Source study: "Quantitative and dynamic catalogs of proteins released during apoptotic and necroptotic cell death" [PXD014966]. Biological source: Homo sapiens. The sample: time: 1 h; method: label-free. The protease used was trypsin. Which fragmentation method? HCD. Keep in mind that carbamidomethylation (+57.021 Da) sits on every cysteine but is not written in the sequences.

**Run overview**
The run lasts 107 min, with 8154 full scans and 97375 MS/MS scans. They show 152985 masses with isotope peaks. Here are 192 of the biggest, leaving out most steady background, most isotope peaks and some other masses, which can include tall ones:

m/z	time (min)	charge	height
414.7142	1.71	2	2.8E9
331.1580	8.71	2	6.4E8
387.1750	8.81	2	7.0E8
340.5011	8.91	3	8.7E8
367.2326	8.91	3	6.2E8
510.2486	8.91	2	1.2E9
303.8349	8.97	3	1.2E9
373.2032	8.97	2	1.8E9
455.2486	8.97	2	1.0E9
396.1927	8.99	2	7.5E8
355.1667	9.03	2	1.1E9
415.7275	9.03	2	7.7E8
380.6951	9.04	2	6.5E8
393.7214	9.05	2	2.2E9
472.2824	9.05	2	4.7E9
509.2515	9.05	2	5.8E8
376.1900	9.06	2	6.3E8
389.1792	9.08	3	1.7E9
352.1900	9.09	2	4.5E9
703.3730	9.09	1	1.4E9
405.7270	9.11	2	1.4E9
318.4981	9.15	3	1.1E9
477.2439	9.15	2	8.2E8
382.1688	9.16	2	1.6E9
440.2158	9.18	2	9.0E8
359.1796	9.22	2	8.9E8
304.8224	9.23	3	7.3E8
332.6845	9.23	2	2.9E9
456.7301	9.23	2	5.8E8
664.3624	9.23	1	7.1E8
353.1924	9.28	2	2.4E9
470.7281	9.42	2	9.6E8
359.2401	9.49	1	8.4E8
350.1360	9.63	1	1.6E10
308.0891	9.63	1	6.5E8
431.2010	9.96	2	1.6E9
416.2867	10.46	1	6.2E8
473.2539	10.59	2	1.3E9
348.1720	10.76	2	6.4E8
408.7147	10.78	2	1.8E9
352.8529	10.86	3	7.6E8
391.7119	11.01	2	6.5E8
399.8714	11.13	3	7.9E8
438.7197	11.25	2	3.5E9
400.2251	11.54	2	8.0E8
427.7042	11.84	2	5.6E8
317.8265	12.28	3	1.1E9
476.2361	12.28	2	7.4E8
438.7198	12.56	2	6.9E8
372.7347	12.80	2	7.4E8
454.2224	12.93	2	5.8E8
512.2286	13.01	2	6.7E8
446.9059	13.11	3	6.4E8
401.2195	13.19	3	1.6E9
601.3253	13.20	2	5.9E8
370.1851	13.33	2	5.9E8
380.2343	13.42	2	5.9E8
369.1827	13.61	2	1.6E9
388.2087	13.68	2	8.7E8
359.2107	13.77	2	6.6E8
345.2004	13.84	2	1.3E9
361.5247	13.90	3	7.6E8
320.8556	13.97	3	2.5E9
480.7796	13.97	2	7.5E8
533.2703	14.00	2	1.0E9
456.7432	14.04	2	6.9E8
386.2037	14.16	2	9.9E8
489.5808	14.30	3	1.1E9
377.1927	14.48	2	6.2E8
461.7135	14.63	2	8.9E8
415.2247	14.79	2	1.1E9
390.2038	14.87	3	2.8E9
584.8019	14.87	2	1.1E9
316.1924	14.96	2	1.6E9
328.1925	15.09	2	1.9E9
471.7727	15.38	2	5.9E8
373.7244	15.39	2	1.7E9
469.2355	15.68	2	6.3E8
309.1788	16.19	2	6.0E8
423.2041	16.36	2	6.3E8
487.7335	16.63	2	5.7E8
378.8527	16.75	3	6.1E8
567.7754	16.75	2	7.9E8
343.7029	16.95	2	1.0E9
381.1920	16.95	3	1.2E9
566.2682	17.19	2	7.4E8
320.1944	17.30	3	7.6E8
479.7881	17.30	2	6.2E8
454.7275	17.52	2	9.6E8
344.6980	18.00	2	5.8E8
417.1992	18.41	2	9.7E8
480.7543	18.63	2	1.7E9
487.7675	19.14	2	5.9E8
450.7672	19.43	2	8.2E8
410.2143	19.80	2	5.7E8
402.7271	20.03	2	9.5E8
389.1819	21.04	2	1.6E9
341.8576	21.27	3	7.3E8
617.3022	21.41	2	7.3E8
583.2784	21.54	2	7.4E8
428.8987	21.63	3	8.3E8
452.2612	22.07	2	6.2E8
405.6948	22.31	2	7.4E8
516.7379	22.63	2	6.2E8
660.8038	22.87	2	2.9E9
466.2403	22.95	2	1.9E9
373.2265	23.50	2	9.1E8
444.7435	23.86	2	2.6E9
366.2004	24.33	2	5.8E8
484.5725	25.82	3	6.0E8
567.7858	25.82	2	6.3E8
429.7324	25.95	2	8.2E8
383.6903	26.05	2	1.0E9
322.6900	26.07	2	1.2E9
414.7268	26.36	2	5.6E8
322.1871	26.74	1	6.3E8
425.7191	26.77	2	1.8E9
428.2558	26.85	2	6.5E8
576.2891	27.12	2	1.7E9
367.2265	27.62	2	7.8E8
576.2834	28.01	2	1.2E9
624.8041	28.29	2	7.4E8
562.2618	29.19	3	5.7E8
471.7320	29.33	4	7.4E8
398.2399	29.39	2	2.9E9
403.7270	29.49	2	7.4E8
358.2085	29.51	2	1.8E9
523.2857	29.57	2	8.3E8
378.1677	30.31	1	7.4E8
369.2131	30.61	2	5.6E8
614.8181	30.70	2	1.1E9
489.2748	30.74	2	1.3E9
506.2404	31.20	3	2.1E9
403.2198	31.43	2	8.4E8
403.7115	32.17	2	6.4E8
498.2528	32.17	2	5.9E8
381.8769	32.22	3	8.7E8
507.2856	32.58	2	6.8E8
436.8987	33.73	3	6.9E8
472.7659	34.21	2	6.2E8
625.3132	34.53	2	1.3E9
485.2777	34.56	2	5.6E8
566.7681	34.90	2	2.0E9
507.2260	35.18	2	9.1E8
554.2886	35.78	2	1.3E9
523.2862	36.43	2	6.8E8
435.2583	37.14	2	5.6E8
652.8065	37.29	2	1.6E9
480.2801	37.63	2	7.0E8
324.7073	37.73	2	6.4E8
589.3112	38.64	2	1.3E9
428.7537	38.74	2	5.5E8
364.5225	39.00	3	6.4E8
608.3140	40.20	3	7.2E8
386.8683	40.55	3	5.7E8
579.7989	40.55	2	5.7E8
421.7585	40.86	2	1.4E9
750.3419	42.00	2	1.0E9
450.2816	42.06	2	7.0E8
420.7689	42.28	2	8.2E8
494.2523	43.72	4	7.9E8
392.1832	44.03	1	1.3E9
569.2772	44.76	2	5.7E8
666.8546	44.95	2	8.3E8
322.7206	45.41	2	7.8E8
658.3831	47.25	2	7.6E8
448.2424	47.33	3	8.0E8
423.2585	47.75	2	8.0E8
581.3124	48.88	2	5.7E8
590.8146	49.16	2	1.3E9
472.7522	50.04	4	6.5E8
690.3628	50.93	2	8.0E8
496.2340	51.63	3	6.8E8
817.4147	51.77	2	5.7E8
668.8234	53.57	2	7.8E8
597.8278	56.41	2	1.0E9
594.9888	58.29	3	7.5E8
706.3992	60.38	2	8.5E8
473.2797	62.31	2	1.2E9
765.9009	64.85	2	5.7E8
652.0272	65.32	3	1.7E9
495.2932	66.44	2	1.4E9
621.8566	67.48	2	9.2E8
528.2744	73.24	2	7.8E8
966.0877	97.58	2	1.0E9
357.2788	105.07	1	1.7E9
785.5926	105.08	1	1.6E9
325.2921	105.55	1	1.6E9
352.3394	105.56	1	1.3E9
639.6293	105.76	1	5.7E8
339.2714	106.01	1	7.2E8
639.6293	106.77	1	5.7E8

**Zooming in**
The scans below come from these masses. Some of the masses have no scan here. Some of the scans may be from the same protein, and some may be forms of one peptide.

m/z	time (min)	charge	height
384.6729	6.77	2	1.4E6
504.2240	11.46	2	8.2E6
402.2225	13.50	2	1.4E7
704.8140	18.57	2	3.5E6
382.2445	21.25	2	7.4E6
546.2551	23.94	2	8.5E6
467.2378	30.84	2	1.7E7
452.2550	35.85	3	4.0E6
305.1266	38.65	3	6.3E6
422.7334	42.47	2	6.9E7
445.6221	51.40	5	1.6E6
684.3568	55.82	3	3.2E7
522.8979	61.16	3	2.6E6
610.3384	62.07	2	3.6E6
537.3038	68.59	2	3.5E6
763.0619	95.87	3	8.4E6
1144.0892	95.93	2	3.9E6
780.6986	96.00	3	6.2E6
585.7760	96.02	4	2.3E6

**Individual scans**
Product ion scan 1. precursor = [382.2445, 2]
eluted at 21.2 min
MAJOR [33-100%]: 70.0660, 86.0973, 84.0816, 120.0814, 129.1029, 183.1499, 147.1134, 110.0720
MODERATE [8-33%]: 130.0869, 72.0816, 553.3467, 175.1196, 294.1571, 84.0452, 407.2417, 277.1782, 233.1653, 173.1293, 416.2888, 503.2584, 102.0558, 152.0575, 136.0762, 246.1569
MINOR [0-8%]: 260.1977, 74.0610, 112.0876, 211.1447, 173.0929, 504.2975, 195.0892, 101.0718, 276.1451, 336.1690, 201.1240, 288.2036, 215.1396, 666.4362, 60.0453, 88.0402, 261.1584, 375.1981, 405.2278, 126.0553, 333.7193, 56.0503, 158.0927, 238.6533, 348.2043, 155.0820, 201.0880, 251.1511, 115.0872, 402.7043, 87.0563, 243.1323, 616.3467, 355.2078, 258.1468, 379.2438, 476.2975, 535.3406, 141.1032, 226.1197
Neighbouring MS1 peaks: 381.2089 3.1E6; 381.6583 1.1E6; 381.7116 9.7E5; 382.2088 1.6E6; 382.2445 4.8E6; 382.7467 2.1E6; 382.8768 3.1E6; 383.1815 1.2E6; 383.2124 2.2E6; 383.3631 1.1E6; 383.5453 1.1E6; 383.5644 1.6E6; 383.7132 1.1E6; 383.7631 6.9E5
Hits:
  PLHGVLK | confident, 98%
Peak labels: 70.07 = immonium P, 72.08 = immonium V, 84.08 = immonium K-NH3, 86.10 = immonium L/I, 110.07 = immonium H, 129.10 = y1-H2O, 130.09 = y1-NH3, 147.11 = y1, 183.15 = a2, 195.09 = int. HG, 211.14 = b2, 251.15 = int. LH, 260.20 = y2, 277.18 = y5^2+, 294.16 = int. HGV, 333.72 = y6^2+, 348.20 = b3, 405.23 = b4, 407.24 = int. LHGV, 416.29 = y4, 476.30 = a5, 504.30 = b5, 553.35 = y5, 666.44 = y6

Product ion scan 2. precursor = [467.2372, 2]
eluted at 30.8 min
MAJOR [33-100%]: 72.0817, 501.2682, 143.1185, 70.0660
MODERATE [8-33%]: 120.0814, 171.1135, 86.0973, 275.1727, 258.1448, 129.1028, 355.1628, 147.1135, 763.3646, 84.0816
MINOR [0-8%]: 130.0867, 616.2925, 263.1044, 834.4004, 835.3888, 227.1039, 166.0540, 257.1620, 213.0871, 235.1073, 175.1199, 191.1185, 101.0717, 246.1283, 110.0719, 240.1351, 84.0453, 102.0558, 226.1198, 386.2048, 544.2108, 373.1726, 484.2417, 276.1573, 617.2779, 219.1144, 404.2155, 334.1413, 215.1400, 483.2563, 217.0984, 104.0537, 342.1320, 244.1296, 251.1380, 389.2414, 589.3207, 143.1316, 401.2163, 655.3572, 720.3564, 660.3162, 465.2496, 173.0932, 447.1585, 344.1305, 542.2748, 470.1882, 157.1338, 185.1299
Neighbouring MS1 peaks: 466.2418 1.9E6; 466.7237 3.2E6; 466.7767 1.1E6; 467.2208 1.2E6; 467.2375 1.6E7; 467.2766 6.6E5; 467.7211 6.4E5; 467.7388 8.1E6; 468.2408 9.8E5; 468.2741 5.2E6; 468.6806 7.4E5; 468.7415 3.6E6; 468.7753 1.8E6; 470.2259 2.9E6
Hits:
  VAFDPEQK | confident, 99%
Peak labels: 70.07 = immonium P, 72.08 = immonium V, 84.05 = immonium E-H2O, 84.08 = immonium K-NH3, 101.07 = immonium Q, 102.06 = immonium E, 120.08 = immonium F, 129.10 = y1-H2O, 130.09 = y1-NH3, 143.12 = a2, 147.11 = y1, 171.11 = b2, 191.12 = int. AF-CO, 213.09 = int. DP, 219.11 = int. AF, 227.10 = int. PE, 235.11 = int. FD-CO, 251.14 = y4^2+, 257.16 = y2-H2O, 258.14 = y2-NH3, 263.10 = int. FD, 275.17 = y2, 334.14 = int. AFD, 342.13 = int. DPE, 355.16 = int. PEQ, 386.20 = y3-H2O, 404.22 = y3, 470.19 = int. DPEQ, 483.26 = y4-H2O, 484.24 = y4-NH3, 501.27 = y4, 616.29 = y5, 763.36 = y6, 834.40 = y7

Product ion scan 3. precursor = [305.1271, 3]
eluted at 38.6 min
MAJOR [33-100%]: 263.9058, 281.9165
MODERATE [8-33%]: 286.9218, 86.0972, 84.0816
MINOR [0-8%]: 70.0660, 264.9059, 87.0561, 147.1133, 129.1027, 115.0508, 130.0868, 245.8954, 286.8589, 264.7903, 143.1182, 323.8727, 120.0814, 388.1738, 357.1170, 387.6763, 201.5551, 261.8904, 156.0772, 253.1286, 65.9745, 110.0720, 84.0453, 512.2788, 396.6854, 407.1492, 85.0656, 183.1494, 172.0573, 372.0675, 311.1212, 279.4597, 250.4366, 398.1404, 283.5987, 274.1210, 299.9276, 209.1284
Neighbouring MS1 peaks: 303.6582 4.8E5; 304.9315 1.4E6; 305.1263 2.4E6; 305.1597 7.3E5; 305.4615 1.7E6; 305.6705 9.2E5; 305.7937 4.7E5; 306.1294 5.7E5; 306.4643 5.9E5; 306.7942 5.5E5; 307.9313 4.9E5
Hits: no peptide assigned

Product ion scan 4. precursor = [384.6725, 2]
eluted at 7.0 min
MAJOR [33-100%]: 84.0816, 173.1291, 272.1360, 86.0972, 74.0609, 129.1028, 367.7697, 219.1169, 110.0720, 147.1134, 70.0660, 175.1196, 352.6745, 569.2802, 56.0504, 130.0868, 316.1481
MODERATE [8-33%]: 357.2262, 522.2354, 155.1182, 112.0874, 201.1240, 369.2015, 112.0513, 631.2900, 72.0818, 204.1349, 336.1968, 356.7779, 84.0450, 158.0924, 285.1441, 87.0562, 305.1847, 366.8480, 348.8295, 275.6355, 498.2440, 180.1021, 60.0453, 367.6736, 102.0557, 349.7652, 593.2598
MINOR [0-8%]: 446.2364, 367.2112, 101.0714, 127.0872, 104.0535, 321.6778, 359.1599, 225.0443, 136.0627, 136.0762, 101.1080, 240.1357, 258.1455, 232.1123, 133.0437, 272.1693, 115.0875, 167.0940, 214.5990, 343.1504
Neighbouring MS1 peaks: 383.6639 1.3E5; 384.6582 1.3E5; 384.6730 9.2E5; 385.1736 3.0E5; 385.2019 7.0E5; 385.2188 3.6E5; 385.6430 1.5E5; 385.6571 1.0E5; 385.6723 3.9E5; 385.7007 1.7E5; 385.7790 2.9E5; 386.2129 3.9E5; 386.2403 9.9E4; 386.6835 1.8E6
Hits:
  M[+15.9949]VGCTGK | fairly confident, 90%
Peak labels: 72.08 = immonium V, 74.06 = immonium T, 84.08 = immonium K-NH3, 101.11 = immonium K, 104.05 = immonium M, 129.10 = y1-H2O, 130.09 = y1-NH3, 133.04 = immonium C(cam), 147.11 = y1, 204.13 = y2, 219.12 = a2, 240.14 = b3-CH4SO, 305.18 = y3, 352.67 = p-CH4SO^2+, 522.24 = y5

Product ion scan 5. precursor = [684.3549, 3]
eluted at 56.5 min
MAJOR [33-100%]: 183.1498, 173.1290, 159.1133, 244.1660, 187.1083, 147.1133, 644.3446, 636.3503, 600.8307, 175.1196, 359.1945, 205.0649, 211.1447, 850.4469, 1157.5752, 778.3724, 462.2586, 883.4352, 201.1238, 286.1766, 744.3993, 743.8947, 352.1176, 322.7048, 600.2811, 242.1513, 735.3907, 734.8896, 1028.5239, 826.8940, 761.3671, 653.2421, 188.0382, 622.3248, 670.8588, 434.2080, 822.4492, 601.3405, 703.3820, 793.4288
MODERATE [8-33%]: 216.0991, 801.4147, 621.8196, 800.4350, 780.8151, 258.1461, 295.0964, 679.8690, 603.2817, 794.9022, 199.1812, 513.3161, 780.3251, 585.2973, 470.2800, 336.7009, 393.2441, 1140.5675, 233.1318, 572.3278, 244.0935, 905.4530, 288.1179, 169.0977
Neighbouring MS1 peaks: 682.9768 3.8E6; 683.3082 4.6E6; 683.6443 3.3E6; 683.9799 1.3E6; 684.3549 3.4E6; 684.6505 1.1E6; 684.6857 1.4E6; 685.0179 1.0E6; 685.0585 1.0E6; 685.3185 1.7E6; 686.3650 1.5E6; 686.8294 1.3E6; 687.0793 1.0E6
Hits:
  RPAHPILATADGASQLVGM[+15.9949]E at M+1 | confident, 99%
Peak labels: 216.10 = int. GAS, 244.09 = int. ADG, 286.18 = int. LAT, 288.12 = y3-CH4SO, 295.10 = y2, 336.70 = b6^2+, 352.12 = y3, 393.24 = b7^2+, 462.26 = b4, 470.28 = b9-H2O^2+, 572.33 = b11^2+, 600.83 = b12^2+, 636.35 = b13^2+, 670.86 = b14-H2O^2+, 679.87 = b14^2+, 734.89 = b15-H2O^2+, 735.39 = b15-NH3^2+, 743.89 = b15^2+, 744.40 = b15^2+ 13C, 800.44 = b16^2+

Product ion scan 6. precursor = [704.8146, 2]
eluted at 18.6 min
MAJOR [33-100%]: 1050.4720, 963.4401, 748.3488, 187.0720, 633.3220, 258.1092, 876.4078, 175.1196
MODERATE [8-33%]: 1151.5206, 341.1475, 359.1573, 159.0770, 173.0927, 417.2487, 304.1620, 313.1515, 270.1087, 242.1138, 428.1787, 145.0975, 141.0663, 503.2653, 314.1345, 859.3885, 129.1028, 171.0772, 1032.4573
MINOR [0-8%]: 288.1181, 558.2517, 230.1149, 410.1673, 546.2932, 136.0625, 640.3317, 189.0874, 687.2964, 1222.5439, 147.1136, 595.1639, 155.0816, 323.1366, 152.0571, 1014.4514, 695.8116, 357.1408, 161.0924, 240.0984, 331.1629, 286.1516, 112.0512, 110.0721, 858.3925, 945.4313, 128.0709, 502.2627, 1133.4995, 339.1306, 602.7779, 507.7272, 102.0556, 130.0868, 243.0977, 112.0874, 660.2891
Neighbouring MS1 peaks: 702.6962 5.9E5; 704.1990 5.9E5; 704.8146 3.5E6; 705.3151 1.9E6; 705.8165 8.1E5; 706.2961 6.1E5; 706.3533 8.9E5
Hits:
  ADATSSQDSELER | confident, 99%
Peak labels: 102.06 = immonium E, 112.09 = immonium R-NH3, 145.10 = int. AT-CO, 155.08 = int. AT-H2O, 159.08 = a2, 161.09 = int. TS-CO, 171.08 = int. TS-H2O, 173.09 = int. AT, 175.12 = y1, 187.07 = b2, 189.09 = int. TS, 230.11 = a3, 240.10 = b3-H2O, 258.11 = b3, 270.11 = int. DAT-H2O, 286.15 = y2-H2O, 288.12 = int. DAT, 304.16 = y2, 331.16 = a4, 341.15 = b4-H2O, 359.16 = b4, 417.25 = y3, 428.18 = b5-H2O, 546.29 = y4, 602.78 = y11-H2O^2+, 633.32 = y5, 660.29 = y12-H2O^2+, 695.81 = p-H2O^2+, 748.35 = y6, 858.39 = y7-H2O, 859.39 = y7-NH3, 876.41 = y7, 945.43 = y8-H2O, 963.44 = y8, 1032.46 = y9-H2O, 1050.47 = y9, 1133.50 = y10-H2O, 1151.52 = y10

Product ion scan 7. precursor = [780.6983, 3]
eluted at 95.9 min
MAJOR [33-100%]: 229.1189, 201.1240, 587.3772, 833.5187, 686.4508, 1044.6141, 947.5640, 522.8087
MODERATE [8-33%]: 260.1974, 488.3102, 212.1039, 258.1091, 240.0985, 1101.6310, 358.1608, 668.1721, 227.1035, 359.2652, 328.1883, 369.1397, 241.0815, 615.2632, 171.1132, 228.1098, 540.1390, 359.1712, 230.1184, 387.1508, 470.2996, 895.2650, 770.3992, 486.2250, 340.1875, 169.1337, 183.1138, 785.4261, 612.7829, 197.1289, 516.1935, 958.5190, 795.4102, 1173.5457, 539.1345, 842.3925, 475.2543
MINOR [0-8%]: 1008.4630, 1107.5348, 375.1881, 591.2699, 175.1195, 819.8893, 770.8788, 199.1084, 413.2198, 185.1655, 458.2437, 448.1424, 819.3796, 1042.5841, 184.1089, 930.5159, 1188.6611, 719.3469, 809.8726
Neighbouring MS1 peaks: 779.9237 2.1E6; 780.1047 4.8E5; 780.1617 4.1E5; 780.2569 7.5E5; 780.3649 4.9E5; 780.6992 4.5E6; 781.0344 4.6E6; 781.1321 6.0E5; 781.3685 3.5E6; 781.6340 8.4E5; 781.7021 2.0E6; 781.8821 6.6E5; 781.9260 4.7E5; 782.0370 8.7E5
Hits:
  VEEQEPELTSTPNFVVEVIK with an iron(III) ion in place of three protons (+52.911 Da) (unlocalised) | fairly confident, 90%
Peak labels: 171.11 = int. TP-CO, 184.11 = int. PN-CO, 199.11 = int. TP, 201.12 = a2, 212.10 = int. PN, 227.10 = int. PE, 229.12 = b2, 240.10 = int. EQ-H2O, 258.11 = int. EQ, 260.20 = y2, 328.19 = int. VVE, 340.19 = int. PEL, 358.16 = b3, 359.17 = int. PNF, 359.27 = y3, 369.14 = int. EEQ-H2O, 387.15 = int. EEQ, 458.24 = int. PNFV, 470.30 = y4-H2O, 475.25 = int. FVVE, 486.23 = b4, 488.31 = y4, 522.81 = y9^2+, 587.38 = y5, 668.17 = b5, 686.45 = y6, 833.52 = y7, 930.52 = y8-NH3, 947.56 = y8, 1044.61 = y9

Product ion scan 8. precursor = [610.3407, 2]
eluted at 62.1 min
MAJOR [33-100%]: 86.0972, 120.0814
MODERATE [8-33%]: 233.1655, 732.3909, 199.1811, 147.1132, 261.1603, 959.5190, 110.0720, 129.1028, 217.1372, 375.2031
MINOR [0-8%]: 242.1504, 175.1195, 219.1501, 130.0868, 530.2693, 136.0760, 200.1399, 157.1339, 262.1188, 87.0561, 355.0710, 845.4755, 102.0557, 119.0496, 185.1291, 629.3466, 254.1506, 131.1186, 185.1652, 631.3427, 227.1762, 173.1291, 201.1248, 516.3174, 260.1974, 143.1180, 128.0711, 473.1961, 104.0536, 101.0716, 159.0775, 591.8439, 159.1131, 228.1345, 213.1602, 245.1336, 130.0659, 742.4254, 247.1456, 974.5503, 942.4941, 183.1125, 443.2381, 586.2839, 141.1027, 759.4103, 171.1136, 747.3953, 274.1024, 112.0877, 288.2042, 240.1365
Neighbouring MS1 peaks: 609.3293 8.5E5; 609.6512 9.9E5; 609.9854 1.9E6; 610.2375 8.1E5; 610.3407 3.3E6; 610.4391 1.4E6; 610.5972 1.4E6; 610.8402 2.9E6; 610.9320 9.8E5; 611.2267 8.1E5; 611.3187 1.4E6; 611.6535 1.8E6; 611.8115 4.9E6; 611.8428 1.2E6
Hits:
  IFNITDNAAIK | confident, 99%
Peak labels: 86.10 = immonium L/I, 87.06 = immonium N, 120.08 = immonium F, 129.10 = y1-H2O, 130.09 = y1-NH3, 147.11 = y1, 157.13 = int. AI-CO, 185.13 = int. AI, 200.14 = int. NI-CO, 228.13 = int. NI, 233.17 = a2, 260.20 = y2, 261.16 = b2, 262.12 = int. FN, 375.20 = b3, 516.32 = y5, 631.34 = y6, 732.39 = y7, 845.48 = y8, 942.49 = y9-NH3, 959.52 = y9

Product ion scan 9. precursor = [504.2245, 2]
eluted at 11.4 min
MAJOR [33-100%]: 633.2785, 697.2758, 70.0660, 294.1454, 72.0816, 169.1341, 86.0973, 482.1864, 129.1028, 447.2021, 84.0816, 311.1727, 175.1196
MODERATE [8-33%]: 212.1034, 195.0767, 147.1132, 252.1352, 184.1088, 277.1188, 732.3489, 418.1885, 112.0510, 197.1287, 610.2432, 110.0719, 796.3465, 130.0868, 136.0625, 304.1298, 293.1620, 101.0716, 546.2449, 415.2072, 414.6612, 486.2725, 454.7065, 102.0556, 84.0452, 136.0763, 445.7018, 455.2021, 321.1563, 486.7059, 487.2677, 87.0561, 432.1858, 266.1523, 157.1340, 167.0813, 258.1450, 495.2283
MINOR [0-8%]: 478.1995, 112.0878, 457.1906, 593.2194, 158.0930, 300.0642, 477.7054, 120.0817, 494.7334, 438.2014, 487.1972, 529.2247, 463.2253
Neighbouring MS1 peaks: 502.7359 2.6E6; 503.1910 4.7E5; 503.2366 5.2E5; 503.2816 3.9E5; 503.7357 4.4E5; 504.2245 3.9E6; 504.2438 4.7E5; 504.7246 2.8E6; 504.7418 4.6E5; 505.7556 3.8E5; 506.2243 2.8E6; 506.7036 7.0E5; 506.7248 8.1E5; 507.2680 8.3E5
Hits:
  NPVSQCM[+15.9949]R | confident, 99%
Peak labels: 70.07 = immonium P, 72.08 = immonium V, 84.05 = immonium Q-NH3, 87.06 = a1, 101.07 = immonium Q, 112.09 = immonium R-NH3, 158.09 = y1-NH3, 169.13 = int. PV-CO, 175.12 = y1, 184.11 = a2, 195.08 = b2-NH3, 197.13 = int. PV, 212.10 = b2, 293.16 = b3-H2O, 294.15 = b3-NH3, 311.17 = b3, 415.21 = y7-CH4SO^2+, 418.19 = y3-CH4SO, 438.20 = y7-H2O^2+, 447.20 = y7^2+, 482.19 = y3, 546.24 = y4-CH4SO, 593.22 = y4-NH3, 610.24 = y4, 633.28 = y5-CH4SO, 697.28 = y5, 732.35 = y6-CH4SO, 796.35 = y6

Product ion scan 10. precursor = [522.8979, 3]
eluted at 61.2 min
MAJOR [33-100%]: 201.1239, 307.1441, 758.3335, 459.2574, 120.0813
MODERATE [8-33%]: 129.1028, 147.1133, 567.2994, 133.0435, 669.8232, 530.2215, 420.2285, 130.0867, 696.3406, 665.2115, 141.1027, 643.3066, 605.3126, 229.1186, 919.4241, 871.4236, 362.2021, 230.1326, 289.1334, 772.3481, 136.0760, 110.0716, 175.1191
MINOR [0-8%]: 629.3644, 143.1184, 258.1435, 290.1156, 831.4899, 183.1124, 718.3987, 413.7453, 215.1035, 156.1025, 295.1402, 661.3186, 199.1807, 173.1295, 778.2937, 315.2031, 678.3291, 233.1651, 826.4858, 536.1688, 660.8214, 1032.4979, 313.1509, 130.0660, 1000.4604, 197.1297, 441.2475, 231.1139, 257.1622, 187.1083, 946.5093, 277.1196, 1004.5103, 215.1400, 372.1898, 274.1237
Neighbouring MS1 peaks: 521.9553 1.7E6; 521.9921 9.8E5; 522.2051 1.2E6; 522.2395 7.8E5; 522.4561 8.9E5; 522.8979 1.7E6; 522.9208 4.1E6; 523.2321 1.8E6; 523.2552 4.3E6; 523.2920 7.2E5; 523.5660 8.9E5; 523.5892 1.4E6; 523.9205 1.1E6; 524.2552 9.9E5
Hits:
  AGPGSLELCGLPSQK, carrying an iron(III) ion in place of three protons (+52.911 Da) at an undetermined site | tentative, 40%
Peak labels: 129.10 = y1-H2O, 130.09 = y1-NH3, 133.04 = immonium C(cam), 147.11 = y1, 230.13 = y4^2+, 257.16 = y2-H2O, 258.14 = y2-NH3, 362.20 = y3, 441.25 = y4-H2O, 459.26 = y4, 629.36 = y6, 665.21 = b7, 778.29 = b8

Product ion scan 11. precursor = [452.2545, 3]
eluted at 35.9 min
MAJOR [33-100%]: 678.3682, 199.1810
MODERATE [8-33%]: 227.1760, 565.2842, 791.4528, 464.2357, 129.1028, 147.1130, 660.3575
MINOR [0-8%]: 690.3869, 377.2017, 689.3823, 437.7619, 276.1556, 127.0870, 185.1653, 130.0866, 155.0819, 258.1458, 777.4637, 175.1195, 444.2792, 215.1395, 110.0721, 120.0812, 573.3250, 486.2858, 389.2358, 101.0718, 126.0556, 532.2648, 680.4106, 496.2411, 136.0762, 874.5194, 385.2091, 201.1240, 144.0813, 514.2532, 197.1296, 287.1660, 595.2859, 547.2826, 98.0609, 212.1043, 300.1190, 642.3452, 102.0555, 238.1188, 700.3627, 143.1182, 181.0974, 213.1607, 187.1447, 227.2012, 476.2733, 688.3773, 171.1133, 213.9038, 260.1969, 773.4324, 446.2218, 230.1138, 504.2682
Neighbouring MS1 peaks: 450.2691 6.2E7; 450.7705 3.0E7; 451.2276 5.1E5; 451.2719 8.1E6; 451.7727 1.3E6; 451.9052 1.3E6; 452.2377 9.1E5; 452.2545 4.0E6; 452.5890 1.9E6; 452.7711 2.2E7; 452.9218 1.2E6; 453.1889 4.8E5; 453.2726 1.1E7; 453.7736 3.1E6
Hits:
  GPTQPPPPHVSIK | fairly confident, 90%
Peak labels: 101.07 = immonium Q, 110.07 = immonium H, 127.09 = a2, 129.10 = y1-H2O, 130.09 = y1-NH3, 147.11 = y1, 155.08 = b2, 215.14 = y4-NH3^2+, 238.12 = b3-H2O, 260.20 = y2, 389.24 = y7^2+, 437.76 = y8^2+, 486.29 = y9^2+, 680.41 = y6, 777.46 = y7, 874.52 = y8
Likely interfering peptide: LLLTSTEK/2 at m/z 452.77, with 227.18 = b2, 276.16 = y2, 377.20 = y3, 464.24 = y4, 565.28 = y5, 678.37 = y6, 791.45 = y7

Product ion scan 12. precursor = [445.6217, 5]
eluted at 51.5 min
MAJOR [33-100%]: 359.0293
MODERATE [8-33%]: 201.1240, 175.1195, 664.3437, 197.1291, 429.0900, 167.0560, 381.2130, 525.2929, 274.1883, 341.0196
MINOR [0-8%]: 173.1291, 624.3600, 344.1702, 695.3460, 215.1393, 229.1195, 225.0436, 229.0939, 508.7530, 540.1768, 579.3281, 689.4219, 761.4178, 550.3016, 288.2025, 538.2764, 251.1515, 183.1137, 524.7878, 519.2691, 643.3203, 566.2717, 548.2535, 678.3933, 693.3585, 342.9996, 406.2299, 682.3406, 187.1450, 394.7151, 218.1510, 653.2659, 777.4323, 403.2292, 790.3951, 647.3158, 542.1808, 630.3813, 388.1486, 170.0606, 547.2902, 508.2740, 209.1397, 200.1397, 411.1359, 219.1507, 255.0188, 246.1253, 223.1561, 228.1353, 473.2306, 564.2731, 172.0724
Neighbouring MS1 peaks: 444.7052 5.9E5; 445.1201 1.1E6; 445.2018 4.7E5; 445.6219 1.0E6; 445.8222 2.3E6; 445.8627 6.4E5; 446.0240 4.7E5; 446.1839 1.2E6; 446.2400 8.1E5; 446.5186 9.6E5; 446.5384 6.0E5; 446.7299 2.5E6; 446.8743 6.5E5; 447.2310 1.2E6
Hits:
  [-17.0265]-QGIFHIHEACSSIHVNHVR | confident, 99%
Peak labels: 175.12 = y1, 274.19 = y2, 381.21 = y6^2+, 473.23 = b8^2+, 508.75 = b9^2+, 524.79 = y9^2+, 525.29 = y4, 538.28 = a5, 566.27 = b5, 624.36 = y5, 761.42 = y6

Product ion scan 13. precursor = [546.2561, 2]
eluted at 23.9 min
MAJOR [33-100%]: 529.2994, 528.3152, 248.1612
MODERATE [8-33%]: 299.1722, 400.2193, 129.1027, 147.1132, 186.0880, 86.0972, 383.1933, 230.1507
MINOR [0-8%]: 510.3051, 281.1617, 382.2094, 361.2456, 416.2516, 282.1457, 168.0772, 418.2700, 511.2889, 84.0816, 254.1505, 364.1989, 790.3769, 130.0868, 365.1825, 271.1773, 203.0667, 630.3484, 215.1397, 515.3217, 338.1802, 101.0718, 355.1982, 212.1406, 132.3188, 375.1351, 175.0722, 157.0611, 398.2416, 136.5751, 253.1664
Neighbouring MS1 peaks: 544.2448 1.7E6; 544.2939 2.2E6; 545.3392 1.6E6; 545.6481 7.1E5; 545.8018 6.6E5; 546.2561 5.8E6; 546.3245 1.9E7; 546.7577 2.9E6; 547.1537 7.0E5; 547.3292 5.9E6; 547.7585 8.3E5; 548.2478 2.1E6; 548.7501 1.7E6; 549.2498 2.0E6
Hits:
  SDVCDVPTAK | fairly confident, 90%
Peak labels: 84.08 = immonium K-NH3, 129.10 = y1-H2O, 130.09 = y1-NH3, 147.11 = y1, 175.07 = a2, 203.07 = b2, 398.24 = y4-H2O, 416.25 = y4, 515.32 = y5, 630.35 = y6, 790.38 = y7

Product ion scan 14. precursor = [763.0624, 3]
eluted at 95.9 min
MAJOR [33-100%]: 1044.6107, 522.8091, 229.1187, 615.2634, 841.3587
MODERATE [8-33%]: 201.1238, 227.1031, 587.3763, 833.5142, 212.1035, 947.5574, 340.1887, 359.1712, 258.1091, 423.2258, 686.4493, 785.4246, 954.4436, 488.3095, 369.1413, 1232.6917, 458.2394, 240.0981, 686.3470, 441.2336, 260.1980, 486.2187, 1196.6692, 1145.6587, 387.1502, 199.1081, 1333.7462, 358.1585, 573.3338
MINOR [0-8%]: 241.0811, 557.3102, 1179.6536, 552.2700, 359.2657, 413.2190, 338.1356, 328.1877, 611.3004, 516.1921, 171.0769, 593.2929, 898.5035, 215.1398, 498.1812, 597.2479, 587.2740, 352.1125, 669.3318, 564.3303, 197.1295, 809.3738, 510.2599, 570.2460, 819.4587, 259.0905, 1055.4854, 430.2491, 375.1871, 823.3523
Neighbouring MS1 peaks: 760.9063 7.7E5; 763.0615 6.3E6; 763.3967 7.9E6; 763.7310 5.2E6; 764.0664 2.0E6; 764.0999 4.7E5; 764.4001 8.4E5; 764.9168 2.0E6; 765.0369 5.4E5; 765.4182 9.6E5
Relative to scan 7, the neutral mass is about 52.91 Da lighter. Shared peaks include scan 7's y3, y4, y5, y6, y7, y8, y9 and y9^2+. Moved by the same mass: scan 7's b5 to 615.26.
Hits:
  VEEQEPELTSTPNFVVEVIK | confident, 99%
Peak labels: 197.13 = int. LT-H2O, 199.11 = int. TP, 201.12 = a2, 212.10 = int. PN, 215.14 = int. LT, 227.10 = int. EP, 229.12 = b2, 240.10 = int. EQ-H2O, 241.08 = int. EE-H2O, 258.11 = int. EQ, 259.09 = int. EE, 260.20 = y2, 328.19 = int. VVE, 340.19 = int. PEL, 358.16 = b3, 359.17 = int. PNF, 359.27 = y3, 369.14 = int. EEQ-H2O, 387.15 = int. EEQ, 441.23 = int. PELT, 458.24 = int. PNFV, 486.22 = b4, 488.31 = y4, 516.19 = int. EEQE, 522.81 = y9^2+, 557.31 = int. PNFVV, 564.33 = y10-H2O^2+, 573.33 = y10^2+, 587.38 = y5, 597.25 = b5-H2O, 615.26 = b5, 686.35 = int. PNFVVE, 686.45 = y6, 823.35 = b7-H2O, 833.51 = y7, 841.36 = b7, 947.56 = y8, 954.44 = b8, 1044.61 = y9, 1055.49 = b9, 1145.66 = y10, 1232.69 = y11, 1333.75 = y12

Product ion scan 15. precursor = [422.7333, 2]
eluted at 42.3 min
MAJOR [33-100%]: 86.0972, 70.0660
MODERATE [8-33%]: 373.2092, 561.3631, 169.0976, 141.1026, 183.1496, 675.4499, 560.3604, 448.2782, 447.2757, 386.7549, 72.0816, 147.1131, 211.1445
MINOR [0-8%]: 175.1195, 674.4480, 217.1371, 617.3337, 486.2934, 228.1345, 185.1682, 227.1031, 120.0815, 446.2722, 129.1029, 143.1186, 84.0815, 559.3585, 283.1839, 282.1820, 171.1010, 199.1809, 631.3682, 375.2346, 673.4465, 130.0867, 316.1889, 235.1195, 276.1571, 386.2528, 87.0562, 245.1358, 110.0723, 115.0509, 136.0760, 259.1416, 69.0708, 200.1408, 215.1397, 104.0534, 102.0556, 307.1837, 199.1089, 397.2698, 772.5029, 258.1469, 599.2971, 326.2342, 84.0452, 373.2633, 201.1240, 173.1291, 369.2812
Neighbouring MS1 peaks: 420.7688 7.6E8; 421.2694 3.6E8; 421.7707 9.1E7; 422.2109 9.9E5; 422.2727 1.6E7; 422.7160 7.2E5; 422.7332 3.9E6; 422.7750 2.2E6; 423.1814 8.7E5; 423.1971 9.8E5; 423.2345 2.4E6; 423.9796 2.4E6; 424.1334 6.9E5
Hits:
  GGIMLPEK | confident, 99%
Peak labels: 70.07 = immonium P, 84.05 = immonium E-H2O, 84.08 = immonium K-NH3, 86.10 = immonium L/I, 87.06 = a2, 102.06 = immonium E, 104.05 = immonium M, 115.05 = b2, 129.10 = y1-H2O, 130.09 = y1-NH3, 147.11 = y1, 183.15 = int. LP-CO, 199.11 = int. PE-CO, 200.14 = a3, 211.14 = int. LP, 227.10 = int. PE, 228.13 = b3, 258.15 = y2-H2O, 276.16 = y2, 373.21 = y3, 486.29 = y4, 617.33 = y5

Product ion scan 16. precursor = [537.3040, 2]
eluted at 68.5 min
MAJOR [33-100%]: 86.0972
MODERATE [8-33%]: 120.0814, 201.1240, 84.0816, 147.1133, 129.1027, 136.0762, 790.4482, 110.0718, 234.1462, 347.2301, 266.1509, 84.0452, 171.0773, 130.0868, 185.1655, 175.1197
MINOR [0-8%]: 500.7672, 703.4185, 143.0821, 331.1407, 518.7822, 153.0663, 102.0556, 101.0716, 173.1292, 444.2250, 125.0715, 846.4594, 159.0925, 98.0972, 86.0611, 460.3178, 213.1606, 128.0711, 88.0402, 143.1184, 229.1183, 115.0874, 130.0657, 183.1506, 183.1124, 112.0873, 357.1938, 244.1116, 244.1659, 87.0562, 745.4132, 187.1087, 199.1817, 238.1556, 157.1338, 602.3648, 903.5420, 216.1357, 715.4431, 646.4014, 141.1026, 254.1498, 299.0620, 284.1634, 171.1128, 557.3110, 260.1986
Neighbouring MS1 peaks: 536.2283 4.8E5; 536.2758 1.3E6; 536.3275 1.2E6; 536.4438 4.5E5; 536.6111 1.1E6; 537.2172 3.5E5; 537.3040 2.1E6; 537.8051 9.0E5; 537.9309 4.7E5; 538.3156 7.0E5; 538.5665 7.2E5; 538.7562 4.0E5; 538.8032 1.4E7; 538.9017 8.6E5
Hits:
  EEVLNLLSR at M+1 | doubtful, 20%
  VSPPPAPSPPK | doubtful, 10%
Different peptides fit this precursor.
Peak labels under the best match: 84.05 = immonium E-H2O, 86.10 = immonium L/I, 87.06 = immonium N, 102.06 = a1, 112.09 = immonium R-NH3, 175.12 = y1, 602.36 = y5, 715.44 = y6

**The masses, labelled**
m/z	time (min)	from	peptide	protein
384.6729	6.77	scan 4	M[+15.9949]VGCTGK	PCMT1
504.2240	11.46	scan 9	NPVSQCM[+15.9949]R	TARDBP
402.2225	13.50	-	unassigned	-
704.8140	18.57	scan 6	ADATSSQDSELER	EYA3
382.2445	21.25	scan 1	PLHGVLK	RRP1B
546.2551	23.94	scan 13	SDVCDVPTAK	ATIC
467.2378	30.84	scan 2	VAFDPEQK	RRP1B
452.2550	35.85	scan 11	GPTQPPPPHVSIK	RREB1
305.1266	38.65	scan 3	unassigned	-
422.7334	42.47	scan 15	GGIMLPEK	HSPE1
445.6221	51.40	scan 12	[-17.0265]-QGIFHIHEACSSIHVNHVR	ACOT9
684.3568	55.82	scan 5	RPAHPILATADGASQLVGM[+15.9949]E at M+1	RREB1
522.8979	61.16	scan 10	AGPGSLELCGLPSQK, carrying an iron(III) ion in place of three protons (+52.911 Da) at an undetermined site (only a guess)	RRP1B, if the peptide is right
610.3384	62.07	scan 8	IFNITDNAAIK	MRPL3
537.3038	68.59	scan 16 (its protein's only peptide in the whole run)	EEVLNLLSR at M+1 (only a guess)	RTTN, if the peptide is right (rests on one peptide)
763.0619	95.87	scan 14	VEEQEPELTSTPNFVVEVIK	C1QBP
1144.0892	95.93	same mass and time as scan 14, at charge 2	VEEQEPELTSTPNFVVEVIK	C1QBP
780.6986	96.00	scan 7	VEEQEPELTSTPNFVVEVIK with an iron(III) ion in place of three protons (+52.911 Da); the site is not settled	C1QBP
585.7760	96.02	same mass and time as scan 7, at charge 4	VEEQEPELTSTPNFVVEVIK plus an iron(III) ion in place of three protons (+52.911 Da), site not determined	C1QBP

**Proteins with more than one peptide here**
- Scans 1 and 2: 2 peptides of Ribosomal RNA processing protein 1 homolog B (RRP1B, Q14684). These scans cover residues 713-727 of its 758 residues. Scan 10 may belong here too.
- Scans 5 and 11: 2 peptides of Ras-responsive element-binding protein 1 (RREB1, Q92766). These scans cover residues 873-885 and 1668-1687 of its 1687 residues.